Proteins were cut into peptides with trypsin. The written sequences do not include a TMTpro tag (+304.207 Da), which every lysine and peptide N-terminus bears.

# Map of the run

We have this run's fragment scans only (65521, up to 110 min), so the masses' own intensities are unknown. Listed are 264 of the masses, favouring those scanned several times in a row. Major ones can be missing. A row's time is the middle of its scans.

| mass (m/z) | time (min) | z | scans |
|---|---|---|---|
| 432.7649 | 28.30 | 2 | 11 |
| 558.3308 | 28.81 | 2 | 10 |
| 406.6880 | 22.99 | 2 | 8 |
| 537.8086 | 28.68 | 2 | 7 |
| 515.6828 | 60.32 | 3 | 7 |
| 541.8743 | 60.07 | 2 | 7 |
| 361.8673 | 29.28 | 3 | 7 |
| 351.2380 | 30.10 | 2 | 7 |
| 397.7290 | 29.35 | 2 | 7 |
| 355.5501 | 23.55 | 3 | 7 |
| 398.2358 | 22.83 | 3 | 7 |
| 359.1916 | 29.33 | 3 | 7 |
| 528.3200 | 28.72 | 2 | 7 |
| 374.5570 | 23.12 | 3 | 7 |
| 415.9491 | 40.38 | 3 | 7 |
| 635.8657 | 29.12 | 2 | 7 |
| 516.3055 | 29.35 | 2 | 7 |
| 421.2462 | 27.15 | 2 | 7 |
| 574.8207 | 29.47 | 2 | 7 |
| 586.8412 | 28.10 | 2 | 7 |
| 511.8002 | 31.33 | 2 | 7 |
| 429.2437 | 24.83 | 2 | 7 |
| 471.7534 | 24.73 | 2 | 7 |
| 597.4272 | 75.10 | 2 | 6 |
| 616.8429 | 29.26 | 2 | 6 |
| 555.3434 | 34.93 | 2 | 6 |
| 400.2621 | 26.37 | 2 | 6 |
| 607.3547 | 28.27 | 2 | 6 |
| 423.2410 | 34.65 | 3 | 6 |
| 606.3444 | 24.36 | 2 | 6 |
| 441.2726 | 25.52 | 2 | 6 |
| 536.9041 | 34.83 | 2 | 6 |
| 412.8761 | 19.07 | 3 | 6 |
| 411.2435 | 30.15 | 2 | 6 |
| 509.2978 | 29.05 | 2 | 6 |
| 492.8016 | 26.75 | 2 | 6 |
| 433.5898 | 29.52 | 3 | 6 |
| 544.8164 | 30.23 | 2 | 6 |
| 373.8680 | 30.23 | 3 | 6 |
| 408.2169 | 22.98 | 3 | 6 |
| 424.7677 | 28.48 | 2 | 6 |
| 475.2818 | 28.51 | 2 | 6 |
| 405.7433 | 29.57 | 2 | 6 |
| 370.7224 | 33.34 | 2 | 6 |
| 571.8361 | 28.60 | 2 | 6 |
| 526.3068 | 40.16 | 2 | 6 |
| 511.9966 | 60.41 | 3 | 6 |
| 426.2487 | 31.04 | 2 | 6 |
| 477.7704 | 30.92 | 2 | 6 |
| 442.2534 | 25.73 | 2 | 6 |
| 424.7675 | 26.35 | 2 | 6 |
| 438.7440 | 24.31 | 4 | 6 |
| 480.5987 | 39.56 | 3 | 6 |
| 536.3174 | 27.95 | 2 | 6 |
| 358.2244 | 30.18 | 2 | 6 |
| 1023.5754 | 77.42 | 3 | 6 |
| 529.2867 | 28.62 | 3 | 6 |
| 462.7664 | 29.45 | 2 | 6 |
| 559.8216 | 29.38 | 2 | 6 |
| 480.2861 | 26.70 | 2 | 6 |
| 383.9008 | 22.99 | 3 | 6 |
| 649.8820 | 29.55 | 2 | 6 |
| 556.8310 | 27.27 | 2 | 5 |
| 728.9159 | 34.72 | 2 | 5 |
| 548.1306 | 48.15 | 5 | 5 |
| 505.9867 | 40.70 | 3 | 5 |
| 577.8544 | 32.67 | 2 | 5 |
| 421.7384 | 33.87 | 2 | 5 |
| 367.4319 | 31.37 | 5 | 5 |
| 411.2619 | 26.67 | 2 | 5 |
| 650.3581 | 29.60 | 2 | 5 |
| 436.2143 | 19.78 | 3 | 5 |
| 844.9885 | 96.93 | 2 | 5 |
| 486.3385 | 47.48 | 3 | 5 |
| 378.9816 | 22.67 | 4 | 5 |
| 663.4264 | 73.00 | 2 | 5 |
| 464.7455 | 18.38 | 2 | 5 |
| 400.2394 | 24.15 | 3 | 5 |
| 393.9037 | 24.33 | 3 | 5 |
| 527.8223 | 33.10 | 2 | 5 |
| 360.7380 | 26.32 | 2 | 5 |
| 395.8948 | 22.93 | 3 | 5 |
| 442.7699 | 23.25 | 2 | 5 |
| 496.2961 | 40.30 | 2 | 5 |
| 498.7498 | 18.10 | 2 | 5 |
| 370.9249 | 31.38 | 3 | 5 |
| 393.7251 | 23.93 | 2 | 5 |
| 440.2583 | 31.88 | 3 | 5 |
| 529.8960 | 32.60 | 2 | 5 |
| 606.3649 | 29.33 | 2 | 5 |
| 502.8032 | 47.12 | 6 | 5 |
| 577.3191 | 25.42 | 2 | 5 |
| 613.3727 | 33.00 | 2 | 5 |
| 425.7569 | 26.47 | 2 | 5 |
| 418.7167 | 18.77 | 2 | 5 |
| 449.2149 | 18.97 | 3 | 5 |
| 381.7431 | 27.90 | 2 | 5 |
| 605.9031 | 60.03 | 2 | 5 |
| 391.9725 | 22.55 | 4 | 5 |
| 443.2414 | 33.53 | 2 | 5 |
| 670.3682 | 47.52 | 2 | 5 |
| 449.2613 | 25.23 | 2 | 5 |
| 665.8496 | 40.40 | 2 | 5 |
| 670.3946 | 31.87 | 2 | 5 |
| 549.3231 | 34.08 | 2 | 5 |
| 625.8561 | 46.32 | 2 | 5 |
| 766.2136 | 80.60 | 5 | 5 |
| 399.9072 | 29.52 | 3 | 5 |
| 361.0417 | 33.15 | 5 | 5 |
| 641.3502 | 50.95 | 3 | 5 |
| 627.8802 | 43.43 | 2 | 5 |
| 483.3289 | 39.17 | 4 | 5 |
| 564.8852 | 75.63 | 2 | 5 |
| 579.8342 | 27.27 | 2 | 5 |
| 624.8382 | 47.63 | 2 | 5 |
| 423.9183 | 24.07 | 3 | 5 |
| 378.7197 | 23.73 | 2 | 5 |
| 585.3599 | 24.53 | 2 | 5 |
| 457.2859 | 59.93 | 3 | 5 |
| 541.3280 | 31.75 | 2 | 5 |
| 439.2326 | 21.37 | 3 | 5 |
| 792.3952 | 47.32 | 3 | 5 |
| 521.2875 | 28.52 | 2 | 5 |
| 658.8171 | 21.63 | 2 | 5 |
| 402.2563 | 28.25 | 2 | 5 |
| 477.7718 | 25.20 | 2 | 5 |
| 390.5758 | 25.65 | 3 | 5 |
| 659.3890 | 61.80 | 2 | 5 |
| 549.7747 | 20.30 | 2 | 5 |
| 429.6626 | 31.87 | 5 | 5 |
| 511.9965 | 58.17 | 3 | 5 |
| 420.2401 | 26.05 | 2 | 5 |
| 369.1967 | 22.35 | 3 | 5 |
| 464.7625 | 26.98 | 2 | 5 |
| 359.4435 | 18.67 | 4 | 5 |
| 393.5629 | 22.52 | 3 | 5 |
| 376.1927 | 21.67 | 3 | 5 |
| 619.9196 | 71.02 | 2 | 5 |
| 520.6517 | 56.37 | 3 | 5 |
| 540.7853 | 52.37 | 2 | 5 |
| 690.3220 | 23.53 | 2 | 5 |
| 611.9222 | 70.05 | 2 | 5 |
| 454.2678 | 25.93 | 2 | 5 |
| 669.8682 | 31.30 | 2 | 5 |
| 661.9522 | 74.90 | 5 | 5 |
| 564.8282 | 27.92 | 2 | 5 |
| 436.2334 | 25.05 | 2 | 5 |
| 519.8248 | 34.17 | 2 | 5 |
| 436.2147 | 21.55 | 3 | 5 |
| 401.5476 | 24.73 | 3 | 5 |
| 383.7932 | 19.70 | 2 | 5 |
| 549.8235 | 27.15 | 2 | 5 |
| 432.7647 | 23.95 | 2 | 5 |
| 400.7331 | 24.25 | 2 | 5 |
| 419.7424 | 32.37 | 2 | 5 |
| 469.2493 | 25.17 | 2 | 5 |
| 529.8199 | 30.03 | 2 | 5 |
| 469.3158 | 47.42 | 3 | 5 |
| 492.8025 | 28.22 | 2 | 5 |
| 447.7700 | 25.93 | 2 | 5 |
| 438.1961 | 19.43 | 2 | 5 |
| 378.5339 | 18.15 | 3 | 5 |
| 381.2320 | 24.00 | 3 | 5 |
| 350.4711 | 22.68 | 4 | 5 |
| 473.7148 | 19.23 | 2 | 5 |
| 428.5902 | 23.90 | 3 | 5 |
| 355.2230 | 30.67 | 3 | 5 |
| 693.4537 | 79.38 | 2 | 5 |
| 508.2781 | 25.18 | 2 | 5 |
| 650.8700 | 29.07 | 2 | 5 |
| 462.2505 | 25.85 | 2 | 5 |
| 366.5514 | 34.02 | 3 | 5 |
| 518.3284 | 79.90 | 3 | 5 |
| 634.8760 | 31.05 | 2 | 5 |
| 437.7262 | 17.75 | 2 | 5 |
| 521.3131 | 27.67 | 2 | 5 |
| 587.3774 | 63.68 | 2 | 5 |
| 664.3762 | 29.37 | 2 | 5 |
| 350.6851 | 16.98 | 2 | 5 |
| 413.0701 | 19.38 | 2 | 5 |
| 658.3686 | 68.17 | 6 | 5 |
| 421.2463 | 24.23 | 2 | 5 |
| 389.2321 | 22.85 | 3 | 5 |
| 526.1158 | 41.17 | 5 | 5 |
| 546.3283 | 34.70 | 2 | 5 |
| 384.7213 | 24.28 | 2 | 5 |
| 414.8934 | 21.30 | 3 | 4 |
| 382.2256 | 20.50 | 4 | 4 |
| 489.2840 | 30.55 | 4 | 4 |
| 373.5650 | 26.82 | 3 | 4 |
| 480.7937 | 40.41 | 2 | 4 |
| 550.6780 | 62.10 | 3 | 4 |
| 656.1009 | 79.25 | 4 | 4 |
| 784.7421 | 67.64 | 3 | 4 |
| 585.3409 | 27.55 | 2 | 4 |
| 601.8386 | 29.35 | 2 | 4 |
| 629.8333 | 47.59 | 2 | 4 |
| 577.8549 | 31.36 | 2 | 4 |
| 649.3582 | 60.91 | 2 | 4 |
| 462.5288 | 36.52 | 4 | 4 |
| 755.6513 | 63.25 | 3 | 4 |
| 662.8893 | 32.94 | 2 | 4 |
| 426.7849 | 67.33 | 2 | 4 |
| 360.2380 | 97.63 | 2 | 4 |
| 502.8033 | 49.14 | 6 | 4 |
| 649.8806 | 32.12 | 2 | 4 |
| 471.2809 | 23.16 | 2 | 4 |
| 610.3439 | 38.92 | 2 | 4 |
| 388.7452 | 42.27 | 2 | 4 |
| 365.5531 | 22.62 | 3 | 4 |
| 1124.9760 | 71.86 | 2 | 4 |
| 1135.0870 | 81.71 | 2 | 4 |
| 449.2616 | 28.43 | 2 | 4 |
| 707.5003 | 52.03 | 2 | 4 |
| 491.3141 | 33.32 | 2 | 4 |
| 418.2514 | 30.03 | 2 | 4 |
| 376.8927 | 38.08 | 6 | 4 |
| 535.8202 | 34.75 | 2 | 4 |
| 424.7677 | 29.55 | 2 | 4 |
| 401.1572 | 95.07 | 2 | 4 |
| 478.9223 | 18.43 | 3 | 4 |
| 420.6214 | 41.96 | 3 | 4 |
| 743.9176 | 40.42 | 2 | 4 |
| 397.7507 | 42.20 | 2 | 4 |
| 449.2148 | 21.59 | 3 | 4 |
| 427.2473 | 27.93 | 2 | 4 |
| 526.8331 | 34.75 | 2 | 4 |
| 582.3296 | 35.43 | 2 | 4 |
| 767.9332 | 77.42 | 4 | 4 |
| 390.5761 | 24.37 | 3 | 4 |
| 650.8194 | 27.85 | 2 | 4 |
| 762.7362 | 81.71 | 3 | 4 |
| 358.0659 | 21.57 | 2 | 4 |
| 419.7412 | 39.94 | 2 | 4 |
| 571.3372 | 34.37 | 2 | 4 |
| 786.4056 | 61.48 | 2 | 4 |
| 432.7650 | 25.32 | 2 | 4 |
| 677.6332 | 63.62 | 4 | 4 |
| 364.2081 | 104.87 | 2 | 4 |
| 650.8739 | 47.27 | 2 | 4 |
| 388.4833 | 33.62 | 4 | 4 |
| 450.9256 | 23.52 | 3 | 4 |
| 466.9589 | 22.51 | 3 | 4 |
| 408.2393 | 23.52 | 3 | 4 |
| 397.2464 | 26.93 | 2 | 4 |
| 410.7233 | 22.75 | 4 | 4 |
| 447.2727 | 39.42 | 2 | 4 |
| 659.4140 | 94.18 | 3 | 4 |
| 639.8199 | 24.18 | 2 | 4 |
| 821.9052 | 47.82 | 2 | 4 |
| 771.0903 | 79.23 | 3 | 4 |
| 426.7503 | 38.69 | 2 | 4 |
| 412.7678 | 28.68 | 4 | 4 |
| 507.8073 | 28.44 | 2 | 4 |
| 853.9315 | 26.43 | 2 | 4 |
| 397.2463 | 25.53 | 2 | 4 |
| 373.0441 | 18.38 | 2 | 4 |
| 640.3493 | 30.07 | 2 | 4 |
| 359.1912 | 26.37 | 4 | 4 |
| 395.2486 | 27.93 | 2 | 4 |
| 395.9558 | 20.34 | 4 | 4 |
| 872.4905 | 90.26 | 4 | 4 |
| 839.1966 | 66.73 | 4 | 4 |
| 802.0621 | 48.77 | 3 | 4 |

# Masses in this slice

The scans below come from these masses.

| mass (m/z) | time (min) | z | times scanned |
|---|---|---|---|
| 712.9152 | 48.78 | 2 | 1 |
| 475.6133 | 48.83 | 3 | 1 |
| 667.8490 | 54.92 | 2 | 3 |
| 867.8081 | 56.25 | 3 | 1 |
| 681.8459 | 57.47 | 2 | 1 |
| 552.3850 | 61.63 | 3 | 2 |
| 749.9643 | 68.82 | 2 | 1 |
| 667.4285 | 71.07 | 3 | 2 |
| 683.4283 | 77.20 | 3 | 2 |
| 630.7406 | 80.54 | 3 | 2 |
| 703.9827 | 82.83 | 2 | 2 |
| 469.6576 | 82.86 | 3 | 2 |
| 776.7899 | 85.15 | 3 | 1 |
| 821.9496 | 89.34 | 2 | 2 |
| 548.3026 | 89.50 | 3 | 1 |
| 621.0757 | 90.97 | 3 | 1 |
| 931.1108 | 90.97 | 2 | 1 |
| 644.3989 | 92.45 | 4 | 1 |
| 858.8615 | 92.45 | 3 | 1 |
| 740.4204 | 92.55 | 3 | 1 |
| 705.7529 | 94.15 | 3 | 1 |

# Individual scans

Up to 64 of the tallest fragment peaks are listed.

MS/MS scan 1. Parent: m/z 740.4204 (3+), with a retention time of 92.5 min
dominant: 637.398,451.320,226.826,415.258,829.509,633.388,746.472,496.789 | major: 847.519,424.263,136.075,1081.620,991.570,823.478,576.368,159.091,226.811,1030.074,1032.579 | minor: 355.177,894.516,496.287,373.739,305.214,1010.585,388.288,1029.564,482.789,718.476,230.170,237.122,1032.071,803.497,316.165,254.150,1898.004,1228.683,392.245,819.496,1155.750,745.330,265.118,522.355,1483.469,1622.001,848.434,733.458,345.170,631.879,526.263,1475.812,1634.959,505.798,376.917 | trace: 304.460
ID: SALGLTYAFPAWWK (very strong)
Peak assignments: [(136.075, "immonium Y"), (159.091, "immonium W"), (237.122, "internal TY-CO"), (265.118, "internal TY"), (305.214, "intact tag"), (316.165, "internal AFP"), (355.177, "internal PAW"), (392.245, "b1"), (451.320, "y1"), (496.287, "y5^2"), (576.368, "b3"), (633.388, "b4"), (637.398, "y2"), (718.476, "a5"), (746.472, "b5"), (823.478, "y3"), (829.509, "b6-H2O"), (847.519, "b6"), (894.516, "y4"), (991.570, "y5"), (1010.585, "b7"), (1081.620, "b8"), (1228.683, "b9")]

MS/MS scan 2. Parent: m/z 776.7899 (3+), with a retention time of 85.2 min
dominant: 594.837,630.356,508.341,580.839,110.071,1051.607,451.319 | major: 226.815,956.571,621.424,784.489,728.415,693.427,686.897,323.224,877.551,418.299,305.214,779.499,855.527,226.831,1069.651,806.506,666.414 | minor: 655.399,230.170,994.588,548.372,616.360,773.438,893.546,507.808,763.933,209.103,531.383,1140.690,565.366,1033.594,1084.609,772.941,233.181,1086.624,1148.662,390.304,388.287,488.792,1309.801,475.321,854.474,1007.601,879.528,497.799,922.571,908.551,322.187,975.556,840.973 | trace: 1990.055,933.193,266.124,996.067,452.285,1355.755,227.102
ID: LFTLNTGHAITAYLGK (very strong)
Peak assignments: [(110.071, "immonium H"), (209.103, "internal HA"), (266.124, "internal GHA"), (305.214, "intact tag"), (322.187, "internal HAI"), (390.304, "a1"), (418.299, "b1"), (451.319, "y1"), (508.341, "y2"), (565.366, "b2"), (594.837, "b8^2"), (621.424, "y3"), (630.356, "b9^2"), (666.414, "b3"), (686.897, "b10^2"), (728.415, "b11-H2O^2"), (763.933, "b12-H2O^2"), (772.941, "b12^2"), (773.438, "b12^2+i"), (779.499, "b4"), (784.489, "y4"), (854.474, "b13^2"), (855.527, "y5"), (893.546, "b5"), (956.571, "y6"), (994.588, "b6"), (1033.594, "b7-H2O"), (1051.607, "b7"), (1069.651, "y7"), (1140.690, "y8"), (1355.755, "b10-NH3")]

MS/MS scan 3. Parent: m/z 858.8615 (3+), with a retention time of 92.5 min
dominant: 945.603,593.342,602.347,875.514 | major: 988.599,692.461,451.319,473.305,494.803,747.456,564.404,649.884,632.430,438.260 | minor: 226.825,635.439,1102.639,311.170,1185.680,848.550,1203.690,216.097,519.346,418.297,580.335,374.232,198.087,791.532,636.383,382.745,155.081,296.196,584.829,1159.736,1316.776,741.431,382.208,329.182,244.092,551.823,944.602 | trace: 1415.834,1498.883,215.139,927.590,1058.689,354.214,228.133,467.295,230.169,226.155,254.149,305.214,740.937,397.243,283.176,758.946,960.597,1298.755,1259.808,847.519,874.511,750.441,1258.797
ID: LTLDQINTLVTLPGVGALK (very strong)
Peak assignments: [(155.081, "internal PG"), (198.087, "internal NT-H2O"), (215.139, "internal TL"), (216.097, "internal NT"), (228.133, "internal IN"), (244.092, "internal DQ"), (254.149, "internal PGV"), (305.214, "intact tag"), (311.170, "internal PGVG"), (329.182, "internal INT"), (382.208, "internal PGVGA"), (418.297, "b1"), (451.319, "y1"), (473.305, "y7^2"), (519.346, "b2"), (564.404, "y2"), (632.430, "b3"), (635.439, "y3"), (692.461, "y4"), (747.456, "b4"), (791.532, "y5"), (847.519, "a5"), (848.550, "y6"), (875.514, "b5"), (945.603, "y7"), (960.597, "a6"), (988.599, "b6"), (1058.689, "y8"), (1102.639, "b7"), (1159.736, "y9"), (1185.680, "b8-H2O"), (1203.690, "b8"), (1258.797, "y10"), (1259.808, "y10+i"), (1298.755, "b9-H2O"), (1316.776, "b9"), (1415.834, "b10"), (1498.883, "b11-H2O")]

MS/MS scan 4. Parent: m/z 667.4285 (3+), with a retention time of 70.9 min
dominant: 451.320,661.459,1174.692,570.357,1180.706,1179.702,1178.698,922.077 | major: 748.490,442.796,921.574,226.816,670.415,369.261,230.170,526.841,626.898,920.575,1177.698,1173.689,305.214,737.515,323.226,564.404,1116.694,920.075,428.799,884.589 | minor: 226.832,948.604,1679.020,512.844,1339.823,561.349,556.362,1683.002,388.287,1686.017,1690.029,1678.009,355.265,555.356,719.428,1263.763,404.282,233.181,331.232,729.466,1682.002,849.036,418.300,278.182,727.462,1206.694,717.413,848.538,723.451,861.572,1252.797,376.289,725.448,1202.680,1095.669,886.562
ID: KFPASLSPIK (very strong)
Peak assignments: [(305.214, "intact tag"), (331.232, "y3^2"), (369.261, "b1^2"), (442.796, "b2^2"), (451.320, "y1"), (526.841, "b4^2"), (561.349, "b5-H2O^2"), (564.404, "y2"), (570.357, "b5^2"), (626.898, "b6^2"), (661.459, "y3"), (670.415, "b7^2"), (737.515, "b1"), (748.490, "y4"), (861.572, "y5"), (884.589, "b2"), (948.604, "y6"), (1116.694, "y8"), (1252.797, "b6"), (1263.763, "y9"), (1339.823, "b7")]

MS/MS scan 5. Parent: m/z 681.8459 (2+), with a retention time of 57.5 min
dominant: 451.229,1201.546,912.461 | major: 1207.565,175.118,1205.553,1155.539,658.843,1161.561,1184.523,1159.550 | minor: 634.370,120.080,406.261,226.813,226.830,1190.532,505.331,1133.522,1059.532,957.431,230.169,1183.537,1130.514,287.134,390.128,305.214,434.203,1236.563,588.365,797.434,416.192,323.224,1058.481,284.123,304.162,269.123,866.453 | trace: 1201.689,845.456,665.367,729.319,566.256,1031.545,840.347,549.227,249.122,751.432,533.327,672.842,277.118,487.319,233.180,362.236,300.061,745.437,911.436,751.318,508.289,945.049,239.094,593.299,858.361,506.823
ID: TVT(+27.99)YDFER (strong)
Peak assignments: [(120.080, "immonium F"), (175.118, "y1"), (249.122, "internal FE-CO"), (277.118, "internal FE"), (287.134, "y2-NH3"), (304.162, "y2"), (305.214, "intact tag"), (406.261, "b1"), (434.203, "y3-NH3"), (451.229, "y3"), (487.319, "b2-H2O"), (505.331, "b2"), (549.227, "y4-NH3"), (566.256, "y4"), (634.370, "b3"), (672.842, "p-H2O^2"), (729.319, "y5"), (797.434, "b4"), (840.347, "y6-H2O"), (858.361, "y6"), (912.461, "b5"), (957.431, "y7"), (1059.532, "b6")]

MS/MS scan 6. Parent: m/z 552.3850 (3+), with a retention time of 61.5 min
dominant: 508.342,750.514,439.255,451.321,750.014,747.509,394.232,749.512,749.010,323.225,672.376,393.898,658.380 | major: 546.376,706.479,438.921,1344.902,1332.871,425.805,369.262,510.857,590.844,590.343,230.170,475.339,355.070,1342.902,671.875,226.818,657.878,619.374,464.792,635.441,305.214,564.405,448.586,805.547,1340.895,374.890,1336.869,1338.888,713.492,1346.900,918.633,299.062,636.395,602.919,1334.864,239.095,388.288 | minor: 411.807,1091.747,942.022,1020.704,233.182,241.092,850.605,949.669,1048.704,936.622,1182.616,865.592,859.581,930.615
ID: KIVAAIK (weak); alternatively KLVAAIK (weak); alternatively KLVAALK (very weak)
The I/L forms fit the peaks equally well.
Peak assignments, assuming the first: [(305.214, "intact tag"), (369.262, "b1^2"), (425.805, "b2^2"), (451.321, "y1"), (475.339, "b3^2"), (510.857, "b4^2"), (546.376, "b5^2"), (564.405, "y2"), (602.919, "b6^2"), (635.441, "y3"), (706.479, "y4"), (805.547, "y5"), (850.605, "b2"), (918.633, "y6"), (949.669, "b3"), (1020.704, "b4"), (1091.747, "b5")]

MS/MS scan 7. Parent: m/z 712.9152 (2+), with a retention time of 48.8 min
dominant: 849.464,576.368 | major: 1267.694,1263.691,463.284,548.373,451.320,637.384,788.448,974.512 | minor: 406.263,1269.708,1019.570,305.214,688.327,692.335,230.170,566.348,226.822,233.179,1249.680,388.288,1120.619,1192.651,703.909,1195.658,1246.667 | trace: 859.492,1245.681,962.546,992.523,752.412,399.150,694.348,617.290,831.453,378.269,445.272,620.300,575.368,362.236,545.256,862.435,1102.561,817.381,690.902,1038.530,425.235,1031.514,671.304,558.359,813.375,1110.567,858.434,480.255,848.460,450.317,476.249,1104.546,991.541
ID: TGIPDADK (very strong)
Peak assignments: [(305.214, "intact tag"), (378.269, "a1"), (399.150, "internal PDAD"), (406.263, "b1"), (425.235, "y5^2"), (445.272, "b2-H2O"), (451.320, "y1"), (463.284, "b2"), (548.373, "a3"), (558.359, "b3-H2O"), (566.348, "y2"), (576.368, "b3"), (637.384, "y3"), (703.909, "p-H2O^2"), (752.412, "y4"), (788.448, "b5"), (831.453, "y5-H2O"), (849.464, "y5"), (859.492, "b6"), (962.546, "y6"), (974.512, "b7"), (1019.570, "y7")]

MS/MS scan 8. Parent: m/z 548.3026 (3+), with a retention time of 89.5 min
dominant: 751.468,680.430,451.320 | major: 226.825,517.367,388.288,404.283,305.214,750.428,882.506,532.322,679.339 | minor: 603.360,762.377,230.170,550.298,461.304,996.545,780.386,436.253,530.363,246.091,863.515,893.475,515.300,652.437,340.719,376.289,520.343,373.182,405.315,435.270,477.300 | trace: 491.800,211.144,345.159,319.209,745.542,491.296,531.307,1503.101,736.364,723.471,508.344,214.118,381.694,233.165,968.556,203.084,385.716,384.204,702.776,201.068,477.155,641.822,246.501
ID: MNETLFAPLFR (very strong)
Peak assignments: [(305.214, "intact tag"), (435.270, "y3"), (436.253, "b1"), (515.300, "y4-NH3"), (532.322, "y4"), (550.298, "b2"), (603.360, "y5"), (679.339, "b3"), (750.428, "y6"), (762.377, "b4-H2O"), (780.386, "b4"), (863.515, "y7"), (893.475, "b5")]

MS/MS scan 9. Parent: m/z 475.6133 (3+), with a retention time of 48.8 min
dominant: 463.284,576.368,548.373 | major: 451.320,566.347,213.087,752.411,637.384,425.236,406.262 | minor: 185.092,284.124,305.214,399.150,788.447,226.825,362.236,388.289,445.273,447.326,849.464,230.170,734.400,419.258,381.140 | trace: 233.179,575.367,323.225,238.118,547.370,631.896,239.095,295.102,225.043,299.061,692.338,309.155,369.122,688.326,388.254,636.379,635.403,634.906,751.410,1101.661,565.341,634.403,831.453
Same neutral mass as scan 7, in a different charge state and at about the same time. Shared peaks include scan 7's b3, b5, y1, y2, y3, y4, y5 and y5^2.
ID: TGIPDADK (very strong)
Peak assignments: [(185.092, "internal PD-CO"), (213.087, "internal PD"), (284.124, "internal PDA"), (305.214, "intact tag"), (399.150, "internal PDAD"), (406.262, "b1"), (425.236, "y5^2"), (445.273, "b2-H2O"), (451.320, "y1"), (463.284, "b2"), (548.373, "a3"), (566.347, "y2"), (576.368, "b3"), (637.384, "y3"), (734.400, "y4-H2O"), (752.411, "y4"), (788.447, "b5"), (831.453, "y5-H2O"), (849.464, "y5")]

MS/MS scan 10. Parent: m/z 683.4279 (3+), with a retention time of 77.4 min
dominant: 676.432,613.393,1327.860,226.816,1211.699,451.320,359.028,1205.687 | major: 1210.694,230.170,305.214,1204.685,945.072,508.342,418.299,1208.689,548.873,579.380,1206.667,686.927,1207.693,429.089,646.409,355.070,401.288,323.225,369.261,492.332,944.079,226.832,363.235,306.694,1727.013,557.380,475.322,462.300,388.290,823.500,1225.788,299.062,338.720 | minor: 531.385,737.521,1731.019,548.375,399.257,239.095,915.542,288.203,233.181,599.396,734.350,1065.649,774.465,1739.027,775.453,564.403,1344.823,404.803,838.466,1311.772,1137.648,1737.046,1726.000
ID: KVFLEFPAGK (very strong)
Peak assignments: [(305.214, "intact tag"), (338.720, "y4^2"), (369.261, "b1^2"), (451.320, "y1"), (492.332, "b3^2"), (508.342, "y2"), (548.873, "b4^2"), (579.380, "y3"), (613.393, "b5^2"), (676.432, "y4"), (686.927, "b6^2"), (737.521, "b1"), (823.500, "y5"), (1225.788, "b5"), (1311.772, "y9")]

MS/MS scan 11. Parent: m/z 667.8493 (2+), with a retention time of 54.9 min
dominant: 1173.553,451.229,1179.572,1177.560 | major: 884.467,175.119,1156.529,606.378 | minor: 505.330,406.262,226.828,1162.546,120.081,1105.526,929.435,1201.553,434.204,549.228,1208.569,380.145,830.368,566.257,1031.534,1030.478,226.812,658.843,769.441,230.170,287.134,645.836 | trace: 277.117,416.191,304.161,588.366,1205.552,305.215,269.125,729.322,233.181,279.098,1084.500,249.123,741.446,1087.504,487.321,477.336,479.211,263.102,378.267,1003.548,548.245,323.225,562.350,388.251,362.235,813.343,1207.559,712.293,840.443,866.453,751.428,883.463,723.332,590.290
Compared with scan 5, the neutral mass is about 27.99 Da lighter. The peaks in common include scan 5's b1, b2, y1, y2, y3, y4 and y5. Moved by the same mass: that scan's b3 to 606.378, b4 to 769.441, b5 to 884.467, b6 to 1031.534, y6 to 830.368.
ID: TVTYDFER (very strong)
Peak assignments: [(120.081, "immonium F"), (175.119, "y1"), (249.123, "internal FE-CO"), (263.102, "internal DF"), (277.117, "internal FE"), (279.098, "internal YD"), (287.134, "y2-NH3"), (304.161, "y2"), (305.215, "intact tag"), (378.267, "a1"), (380.145, "internal TYD"), (406.262, "b1"), (434.204, "y3-NH3"), (451.229, "y3"), (477.336, "a2"), (479.211, "internal VTYD"), (487.321, "b2-H2O"), (505.330, "b2"), (548.245, "y4-H2O"), (549.228, "y4-NH3"), (566.257, "y4"), (588.366, "b3-H2O"), (606.378, "b3"), (658.843, "p-H2O^2"), (712.293, "y5-NH3"), (729.322, "y5"), (741.446, "a4"), (751.428, "b4-H2O"), (769.441, "b4"), (813.343, "y6-NH3"), (830.368, "y6"), (866.453, "b5-H2O"), (884.467, "b5"), (929.435, "y7"), (1003.548, "a6"), (1031.534, "b6")]

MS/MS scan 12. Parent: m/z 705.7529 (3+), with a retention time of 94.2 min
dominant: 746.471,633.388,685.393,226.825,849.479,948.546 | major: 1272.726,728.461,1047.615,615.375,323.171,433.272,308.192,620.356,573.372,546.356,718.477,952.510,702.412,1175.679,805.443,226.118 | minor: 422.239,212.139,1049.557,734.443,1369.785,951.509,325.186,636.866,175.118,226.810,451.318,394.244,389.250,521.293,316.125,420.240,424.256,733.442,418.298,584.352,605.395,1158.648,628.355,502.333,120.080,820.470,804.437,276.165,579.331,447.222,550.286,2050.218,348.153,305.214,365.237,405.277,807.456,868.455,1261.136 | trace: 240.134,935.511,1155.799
ID: QLSLPPQVVFEAILTR (very strong)
Peak assignments: [(120.080, "immonium F"), (175.118, "y1"), (226.118, "internal PQ"), (276.165, "y2"), (305.214, "intact tag"), (323.171, "internal PPQ"), (325.186, "internal PQV"), (348.153, "internal FEA"), (389.250, "y3"), (405.277, "a1"), (422.239, "internal PPQV"), (424.256, "internal PQVV"), (433.272, "b1"), (447.222, "internal VFEA"), (502.333, "y4"), (546.356, "b2"), (573.372, "y5"), (579.331, "y10-H2O^2"), (605.395, "a3"), (615.375, "b3-H2O"), (628.355, "y11-NH3^2"), (633.388, "b3"), (636.866, "y11^2"), (685.393, "y12^2"), (702.412, "y6"), (718.477, "a4"), (728.461, "b4-H2O"), (746.471, "b4"), (849.479, "y7"), (948.546, "y8"), (1047.615, "y9"), (1158.648, "y10-NH3"), (1175.679, "y10"), (1272.726, "y11"), (1369.785, "y12")]
Probably co-isolated: DTVLSGGNIFAALMTAAR, charge 3, m/z 704.72; its peaks: b3 620.356, b4 733.442, y8 804.437, b5 820.470, y9 951.509

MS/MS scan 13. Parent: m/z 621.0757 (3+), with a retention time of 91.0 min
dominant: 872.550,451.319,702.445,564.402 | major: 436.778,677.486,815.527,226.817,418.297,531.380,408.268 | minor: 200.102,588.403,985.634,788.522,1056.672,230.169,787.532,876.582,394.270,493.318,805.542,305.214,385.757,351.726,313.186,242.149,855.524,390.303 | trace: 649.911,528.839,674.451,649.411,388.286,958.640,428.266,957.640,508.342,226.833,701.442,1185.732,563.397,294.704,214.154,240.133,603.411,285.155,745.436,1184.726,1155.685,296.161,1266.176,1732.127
ID: LLGNIGIAQLIK (strong); alternatively LIGNIGIAQLIK (very weak)
The I/L forms fit the peaks equally well.
Peak assignments, assuming the first: [(200.102, "internal AQ"), (214.154, "internal QL-CO"), (242.149, "internal QL"), (285.155, "internal LGN"), (305.214, "intact tag"), (313.186, "internal IAQ"), (390.303, "a1"), (418.297, "b1"), (451.319, "y1"), (531.380, "b2"), (564.402, "y2"), (588.403, "b3"), (674.451, "a4"), (677.486, "y3"), (702.445, "b4"), (787.532, "y4-H2O"), (788.522, "y4-NH3"), (805.542, "y4"), (815.527, "b5"), (855.524, "b6-NH3"), (872.550, "b6"), (876.582, "y5"), (957.640, "a7"), (958.640, "a7+i"), (985.634, "b7"), (1056.672, "b8"), (1184.726, "b9")]

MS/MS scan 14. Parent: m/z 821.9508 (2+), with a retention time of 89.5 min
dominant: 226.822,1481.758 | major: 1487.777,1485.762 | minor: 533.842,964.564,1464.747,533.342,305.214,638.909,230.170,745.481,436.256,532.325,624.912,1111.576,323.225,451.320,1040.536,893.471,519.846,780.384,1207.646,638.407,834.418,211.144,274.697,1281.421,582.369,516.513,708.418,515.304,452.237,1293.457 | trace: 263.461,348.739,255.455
Same neutral mass as scan 8, at another charge and at about the same time. The peaks in common include scan 8's b1, b4, b5 and y4.
ID: MNETLFAPLFR (strong)
Peak assignments: [(305.214, "intact tag"), (436.256, "b1"), (515.304, "y4-NH3"), (532.325, "y4"), (780.384, "b4"), (893.471, "b5"), (964.564, "y8"), (1040.536, "b6"), (1111.576, "b7"), (1207.646, "y10")]

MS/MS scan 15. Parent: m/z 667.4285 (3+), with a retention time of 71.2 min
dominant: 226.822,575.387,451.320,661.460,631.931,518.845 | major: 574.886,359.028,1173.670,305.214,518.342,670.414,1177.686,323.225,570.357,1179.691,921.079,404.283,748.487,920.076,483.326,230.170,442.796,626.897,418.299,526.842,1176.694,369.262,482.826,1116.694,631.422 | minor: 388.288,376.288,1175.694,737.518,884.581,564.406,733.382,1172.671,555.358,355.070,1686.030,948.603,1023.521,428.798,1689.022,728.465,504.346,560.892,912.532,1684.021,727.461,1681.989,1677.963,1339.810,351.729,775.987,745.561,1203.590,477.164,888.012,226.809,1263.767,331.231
The same precursor as scan 4 and at about the same time. The peaks in common include scan 4's y1, y2, y3, y3^2, y4, y6, y8 and y9.
ID: KFPASLSPIK (very strong)
Peak assignments: [(305.214, "intact tag"), (331.231, "y3^2"), (369.262, "b1^2"), (442.796, "b2^2"), (451.320, "y1"), (526.842, "b4^2"), (564.406, "y2"), (570.357, "b5^2"), (626.897, "b6^2"), (661.460, "y3"), (670.414, "b7^2"), (737.518, "b1"), (748.487, "y4"), (884.581, "b2"), (948.603, "y6"), (1116.694, "y8"), (1263.767, "y9"), (1339.810, "b7")]

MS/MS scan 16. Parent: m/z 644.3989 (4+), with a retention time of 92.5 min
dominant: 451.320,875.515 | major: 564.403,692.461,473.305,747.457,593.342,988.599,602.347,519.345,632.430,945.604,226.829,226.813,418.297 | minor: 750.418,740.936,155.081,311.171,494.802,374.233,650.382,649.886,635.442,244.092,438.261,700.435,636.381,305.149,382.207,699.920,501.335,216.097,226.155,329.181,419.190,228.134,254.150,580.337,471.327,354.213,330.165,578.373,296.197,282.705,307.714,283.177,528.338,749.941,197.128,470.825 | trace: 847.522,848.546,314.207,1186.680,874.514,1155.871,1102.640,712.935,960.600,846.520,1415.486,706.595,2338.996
The same neutral mass as scan 3, at another charge and at about the same time. Recurring here: that scan's b7, y1, y2, y3, y4, y6, y7 and y7^2.
ID: LTLDQINTLVTLPGVGALK (very strong)
Peak assignments: [(155.081, "internal PG"), (216.097, "internal NT"), (228.134, "internal IN"), (244.092, "internal DQ"), (254.150, "internal PGV"), (282.705, "y2^2"), (296.197, "internal TLV-H2O"), (311.171, "internal PGVG"), (314.207, "internal TLV"), (329.181, "internal INT"), (330.165, "internal TLD"), (382.207, "internal PGVGA"), (418.297, "b1"), (451.320, "y1"), (473.305, "y7^2"), (501.335, "b2-H2O"), (519.345, "b2"), (564.403, "y2"), (632.430, "b3"), (635.442, "y3"), (692.461, "y4"), (747.457, "b4"), (847.522, "a5"), (848.546, "y6"), (875.515, "b5"), (945.604, "y7"), (960.600, "a6"), (988.599, "b6"), (1102.640, "b7")]

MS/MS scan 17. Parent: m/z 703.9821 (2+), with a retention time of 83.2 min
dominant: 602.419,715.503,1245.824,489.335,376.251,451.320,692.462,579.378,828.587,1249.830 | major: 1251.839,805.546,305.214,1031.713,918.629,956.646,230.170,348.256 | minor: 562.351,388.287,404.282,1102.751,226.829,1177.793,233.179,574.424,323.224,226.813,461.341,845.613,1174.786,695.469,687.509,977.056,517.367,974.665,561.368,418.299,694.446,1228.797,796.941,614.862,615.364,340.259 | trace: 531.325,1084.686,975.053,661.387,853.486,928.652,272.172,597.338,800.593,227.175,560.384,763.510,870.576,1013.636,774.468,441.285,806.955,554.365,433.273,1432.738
ID: ALLLLQK (very strong)
Peak assignments: [(227.175, "internal LL"), (305.214, "intact tag"), (340.259, "internal LLL"), (348.256, "a1"), (376.251, "b1"), (451.320, "y1"), (461.341, "a2"), (489.335, "b2"), (561.368, "y2-H2O"), (562.351, "y2-NH3"), (574.424, "a3"), (579.378, "y2"), (602.419, "b3"), (687.509, "a4"), (692.462, "y3"), (695.469, "p-NH3^2"), (715.503, "b4"), (800.593, "a5"), (805.546, "y4"), (828.587, "b5"), (918.629, "y5"), (928.652, "a6"), (956.646, "b6"), (1031.713, "y6")]

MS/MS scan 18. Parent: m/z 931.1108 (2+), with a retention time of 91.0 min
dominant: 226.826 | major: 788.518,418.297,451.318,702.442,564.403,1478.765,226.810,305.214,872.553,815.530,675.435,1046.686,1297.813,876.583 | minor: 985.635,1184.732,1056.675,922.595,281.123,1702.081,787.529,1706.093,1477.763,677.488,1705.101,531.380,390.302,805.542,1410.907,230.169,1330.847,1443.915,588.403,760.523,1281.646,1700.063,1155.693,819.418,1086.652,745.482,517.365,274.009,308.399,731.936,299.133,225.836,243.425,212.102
Same neutral mass as scan 13, in a different charge state and at about the same time. Shared peaks include that scan's b7, b8, b9, y1, y2, y3, y4 and y5.
ID: LLGNIGIAQLIK (strong); alternatively LIGNIGIAQLIK (very weak)
The I/L forms fit the peaks equally well.
Peak assignments, assuming the first: [(305.214, "intact tag"), (390.302, "a1"), (418.297, "b1"), (451.318, "y1"), (531.380, "b2"), (564.403, "y2"), (588.403, "b3"), (677.488, "y3"), (702.442, "b4"), (788.518, "y4-NH3"), (805.542, "y4"), (815.530, "b5"), (872.553, "b6"), (876.583, "y5"), (922.595, "p-NH3^2"), (985.635, "b7"), (1046.686, "y7"), (1056.675, "b8"), (1184.732, "b9"), (1297.813, "b10"), (1330.847, "y10"), (1410.907, "b11"), (1443.915, "y11")]
Probably co-isolated: IVTGIPGGSILPVYDALSQSTQIR, charge 3, m/z 930.53; its peaks: b2 517.365, b4 675.435, b9 1086.652, y11 1281.646, y13 1477.763

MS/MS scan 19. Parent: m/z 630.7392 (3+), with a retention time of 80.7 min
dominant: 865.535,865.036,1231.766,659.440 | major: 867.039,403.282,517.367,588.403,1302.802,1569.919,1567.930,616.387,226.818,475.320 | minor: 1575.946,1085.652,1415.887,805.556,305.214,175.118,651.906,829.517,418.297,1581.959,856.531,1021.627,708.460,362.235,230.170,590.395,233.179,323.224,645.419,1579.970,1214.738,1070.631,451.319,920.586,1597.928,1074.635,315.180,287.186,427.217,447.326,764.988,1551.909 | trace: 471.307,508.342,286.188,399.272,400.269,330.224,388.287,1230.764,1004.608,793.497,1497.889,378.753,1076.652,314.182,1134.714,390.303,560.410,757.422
ID: GLLAPITDVVKR (very strong)
Peak assignments: [(175.118, "y1"), (305.214, "intact tag"), (362.235, "b1"), (403.282, "y4^2"), (427.217, "internal PITD"), (447.326, "a2"), (475.320, "b2"), (560.410, "a3"), (588.403, "b3"), (590.395, "y2-NH3"), (616.387, "y8^2"), (651.906, "y9^2"), (659.440, "b4"), (764.988, "y11^2"), (805.556, "y4"), (920.586, "y5"), (1004.608, "y6-NH3"), (1021.627, "y6"), (1085.652, "b8"), (1134.714, "y7"), (1214.738, "y8-NH3"), (1231.766, "y8"), (1302.802, "y9"), (1415.887, "y10")]

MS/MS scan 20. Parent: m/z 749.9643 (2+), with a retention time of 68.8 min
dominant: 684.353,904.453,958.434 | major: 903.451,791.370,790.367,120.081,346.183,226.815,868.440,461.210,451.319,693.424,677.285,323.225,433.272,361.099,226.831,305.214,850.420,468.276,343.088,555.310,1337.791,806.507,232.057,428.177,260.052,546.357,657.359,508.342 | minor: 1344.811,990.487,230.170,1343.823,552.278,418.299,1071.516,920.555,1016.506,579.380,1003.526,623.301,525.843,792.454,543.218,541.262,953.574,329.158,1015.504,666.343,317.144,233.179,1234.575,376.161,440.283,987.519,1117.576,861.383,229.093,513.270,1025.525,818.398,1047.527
ID: QLFLNAGK (very strong)
Peak assignments: [(120.081, "immonium F"), (305.214, "intact tag"), (433.272, "b1"), (451.319, "y1"), (508.342, "y2"), (546.357, "b2"), (579.380, "y3"), (693.424, "b3"), (806.507, "b4"), (920.555, "b5"), (953.574, "y6")]
Probably co-isolated: YSEPSFNNVIITDDNGR, charge 3, m/z 749.04; its peaks: y3 346.183, y4 461.210, b2 555.310, y6 677.285, b3 684.353, y7 790.367, b5 868.440, y8 903.451, b6 1015.504

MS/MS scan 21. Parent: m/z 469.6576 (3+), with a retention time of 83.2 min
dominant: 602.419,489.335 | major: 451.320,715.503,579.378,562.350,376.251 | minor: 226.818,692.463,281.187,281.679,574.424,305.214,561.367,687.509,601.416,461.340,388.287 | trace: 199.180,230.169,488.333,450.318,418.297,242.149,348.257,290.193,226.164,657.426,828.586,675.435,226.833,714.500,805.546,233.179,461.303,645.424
The same neutral mass as scan 17, in a different charge state and at about the same time. Shared peaks include that scan's b2, b3, b4, b5, y1, y2, y3 and y4.
ID: ALLLLQK (very strong)
Peak assignments: [(226.164, "y1^2"), (242.149, "internal LQ"), (281.679, "y2-NH3^2"), (290.193, "y2^2"), (305.214, "intact tag"), (348.257, "a1"), (376.251, "b1"), (451.320, "y1"), (461.340, "a2"), (489.335, "b2"), (561.367, "y2-H2O"), (562.350, "y2-NH3"), (574.424, "a3"), (579.378, "y2"), (602.419, "b3"), (675.435, "y3-NH3"), (687.509, "a4"), (692.463, "y3"), (715.503, "b4"), (805.546, "y4"), (828.586, "b5")]

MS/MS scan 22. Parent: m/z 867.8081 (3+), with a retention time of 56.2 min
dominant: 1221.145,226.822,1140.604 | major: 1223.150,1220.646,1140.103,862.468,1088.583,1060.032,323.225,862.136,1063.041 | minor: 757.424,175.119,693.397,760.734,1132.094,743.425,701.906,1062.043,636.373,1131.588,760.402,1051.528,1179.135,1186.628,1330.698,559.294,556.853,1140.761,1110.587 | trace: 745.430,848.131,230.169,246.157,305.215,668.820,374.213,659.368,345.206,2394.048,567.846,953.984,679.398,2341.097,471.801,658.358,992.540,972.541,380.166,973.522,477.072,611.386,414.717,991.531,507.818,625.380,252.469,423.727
ID: no peptide assigned

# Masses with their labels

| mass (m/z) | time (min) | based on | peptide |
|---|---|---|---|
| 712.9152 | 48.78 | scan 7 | TGIPDADK |
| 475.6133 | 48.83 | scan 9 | TGIPDADK |
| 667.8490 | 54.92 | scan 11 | TVTYDFER |
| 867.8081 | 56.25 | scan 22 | unknown |
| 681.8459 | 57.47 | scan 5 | TVT(+27.99)YDFER |
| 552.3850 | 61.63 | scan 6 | KIVAAIK (I or L uncertain) |
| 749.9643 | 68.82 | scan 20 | QLFLNAGK |
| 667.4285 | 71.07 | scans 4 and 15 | KFPASLSPIK |
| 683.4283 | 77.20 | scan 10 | KVFLEFPAGK |
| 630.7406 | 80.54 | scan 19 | GLLAPITDVVKR |
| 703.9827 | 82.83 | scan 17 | ALLLLQK |
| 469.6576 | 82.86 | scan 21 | ALLLLQK |
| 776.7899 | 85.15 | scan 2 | LFTLNTGHAITAYLGK |
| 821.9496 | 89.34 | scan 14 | MNETLFAPLFR |
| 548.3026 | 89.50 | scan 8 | MNETLFAPLFR |
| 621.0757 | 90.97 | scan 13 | LLGNIGIAQLIK |
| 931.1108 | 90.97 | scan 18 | LLGNIGIAQLIK |
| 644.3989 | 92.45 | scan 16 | LTLDQINTLVTLPGVGALK |
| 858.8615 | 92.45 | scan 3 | LTLDQINTLVTLPGVGALK |
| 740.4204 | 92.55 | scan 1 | SALGLTYAFPAWWK |
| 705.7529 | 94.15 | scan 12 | QLSLPPQVVFEAILTR |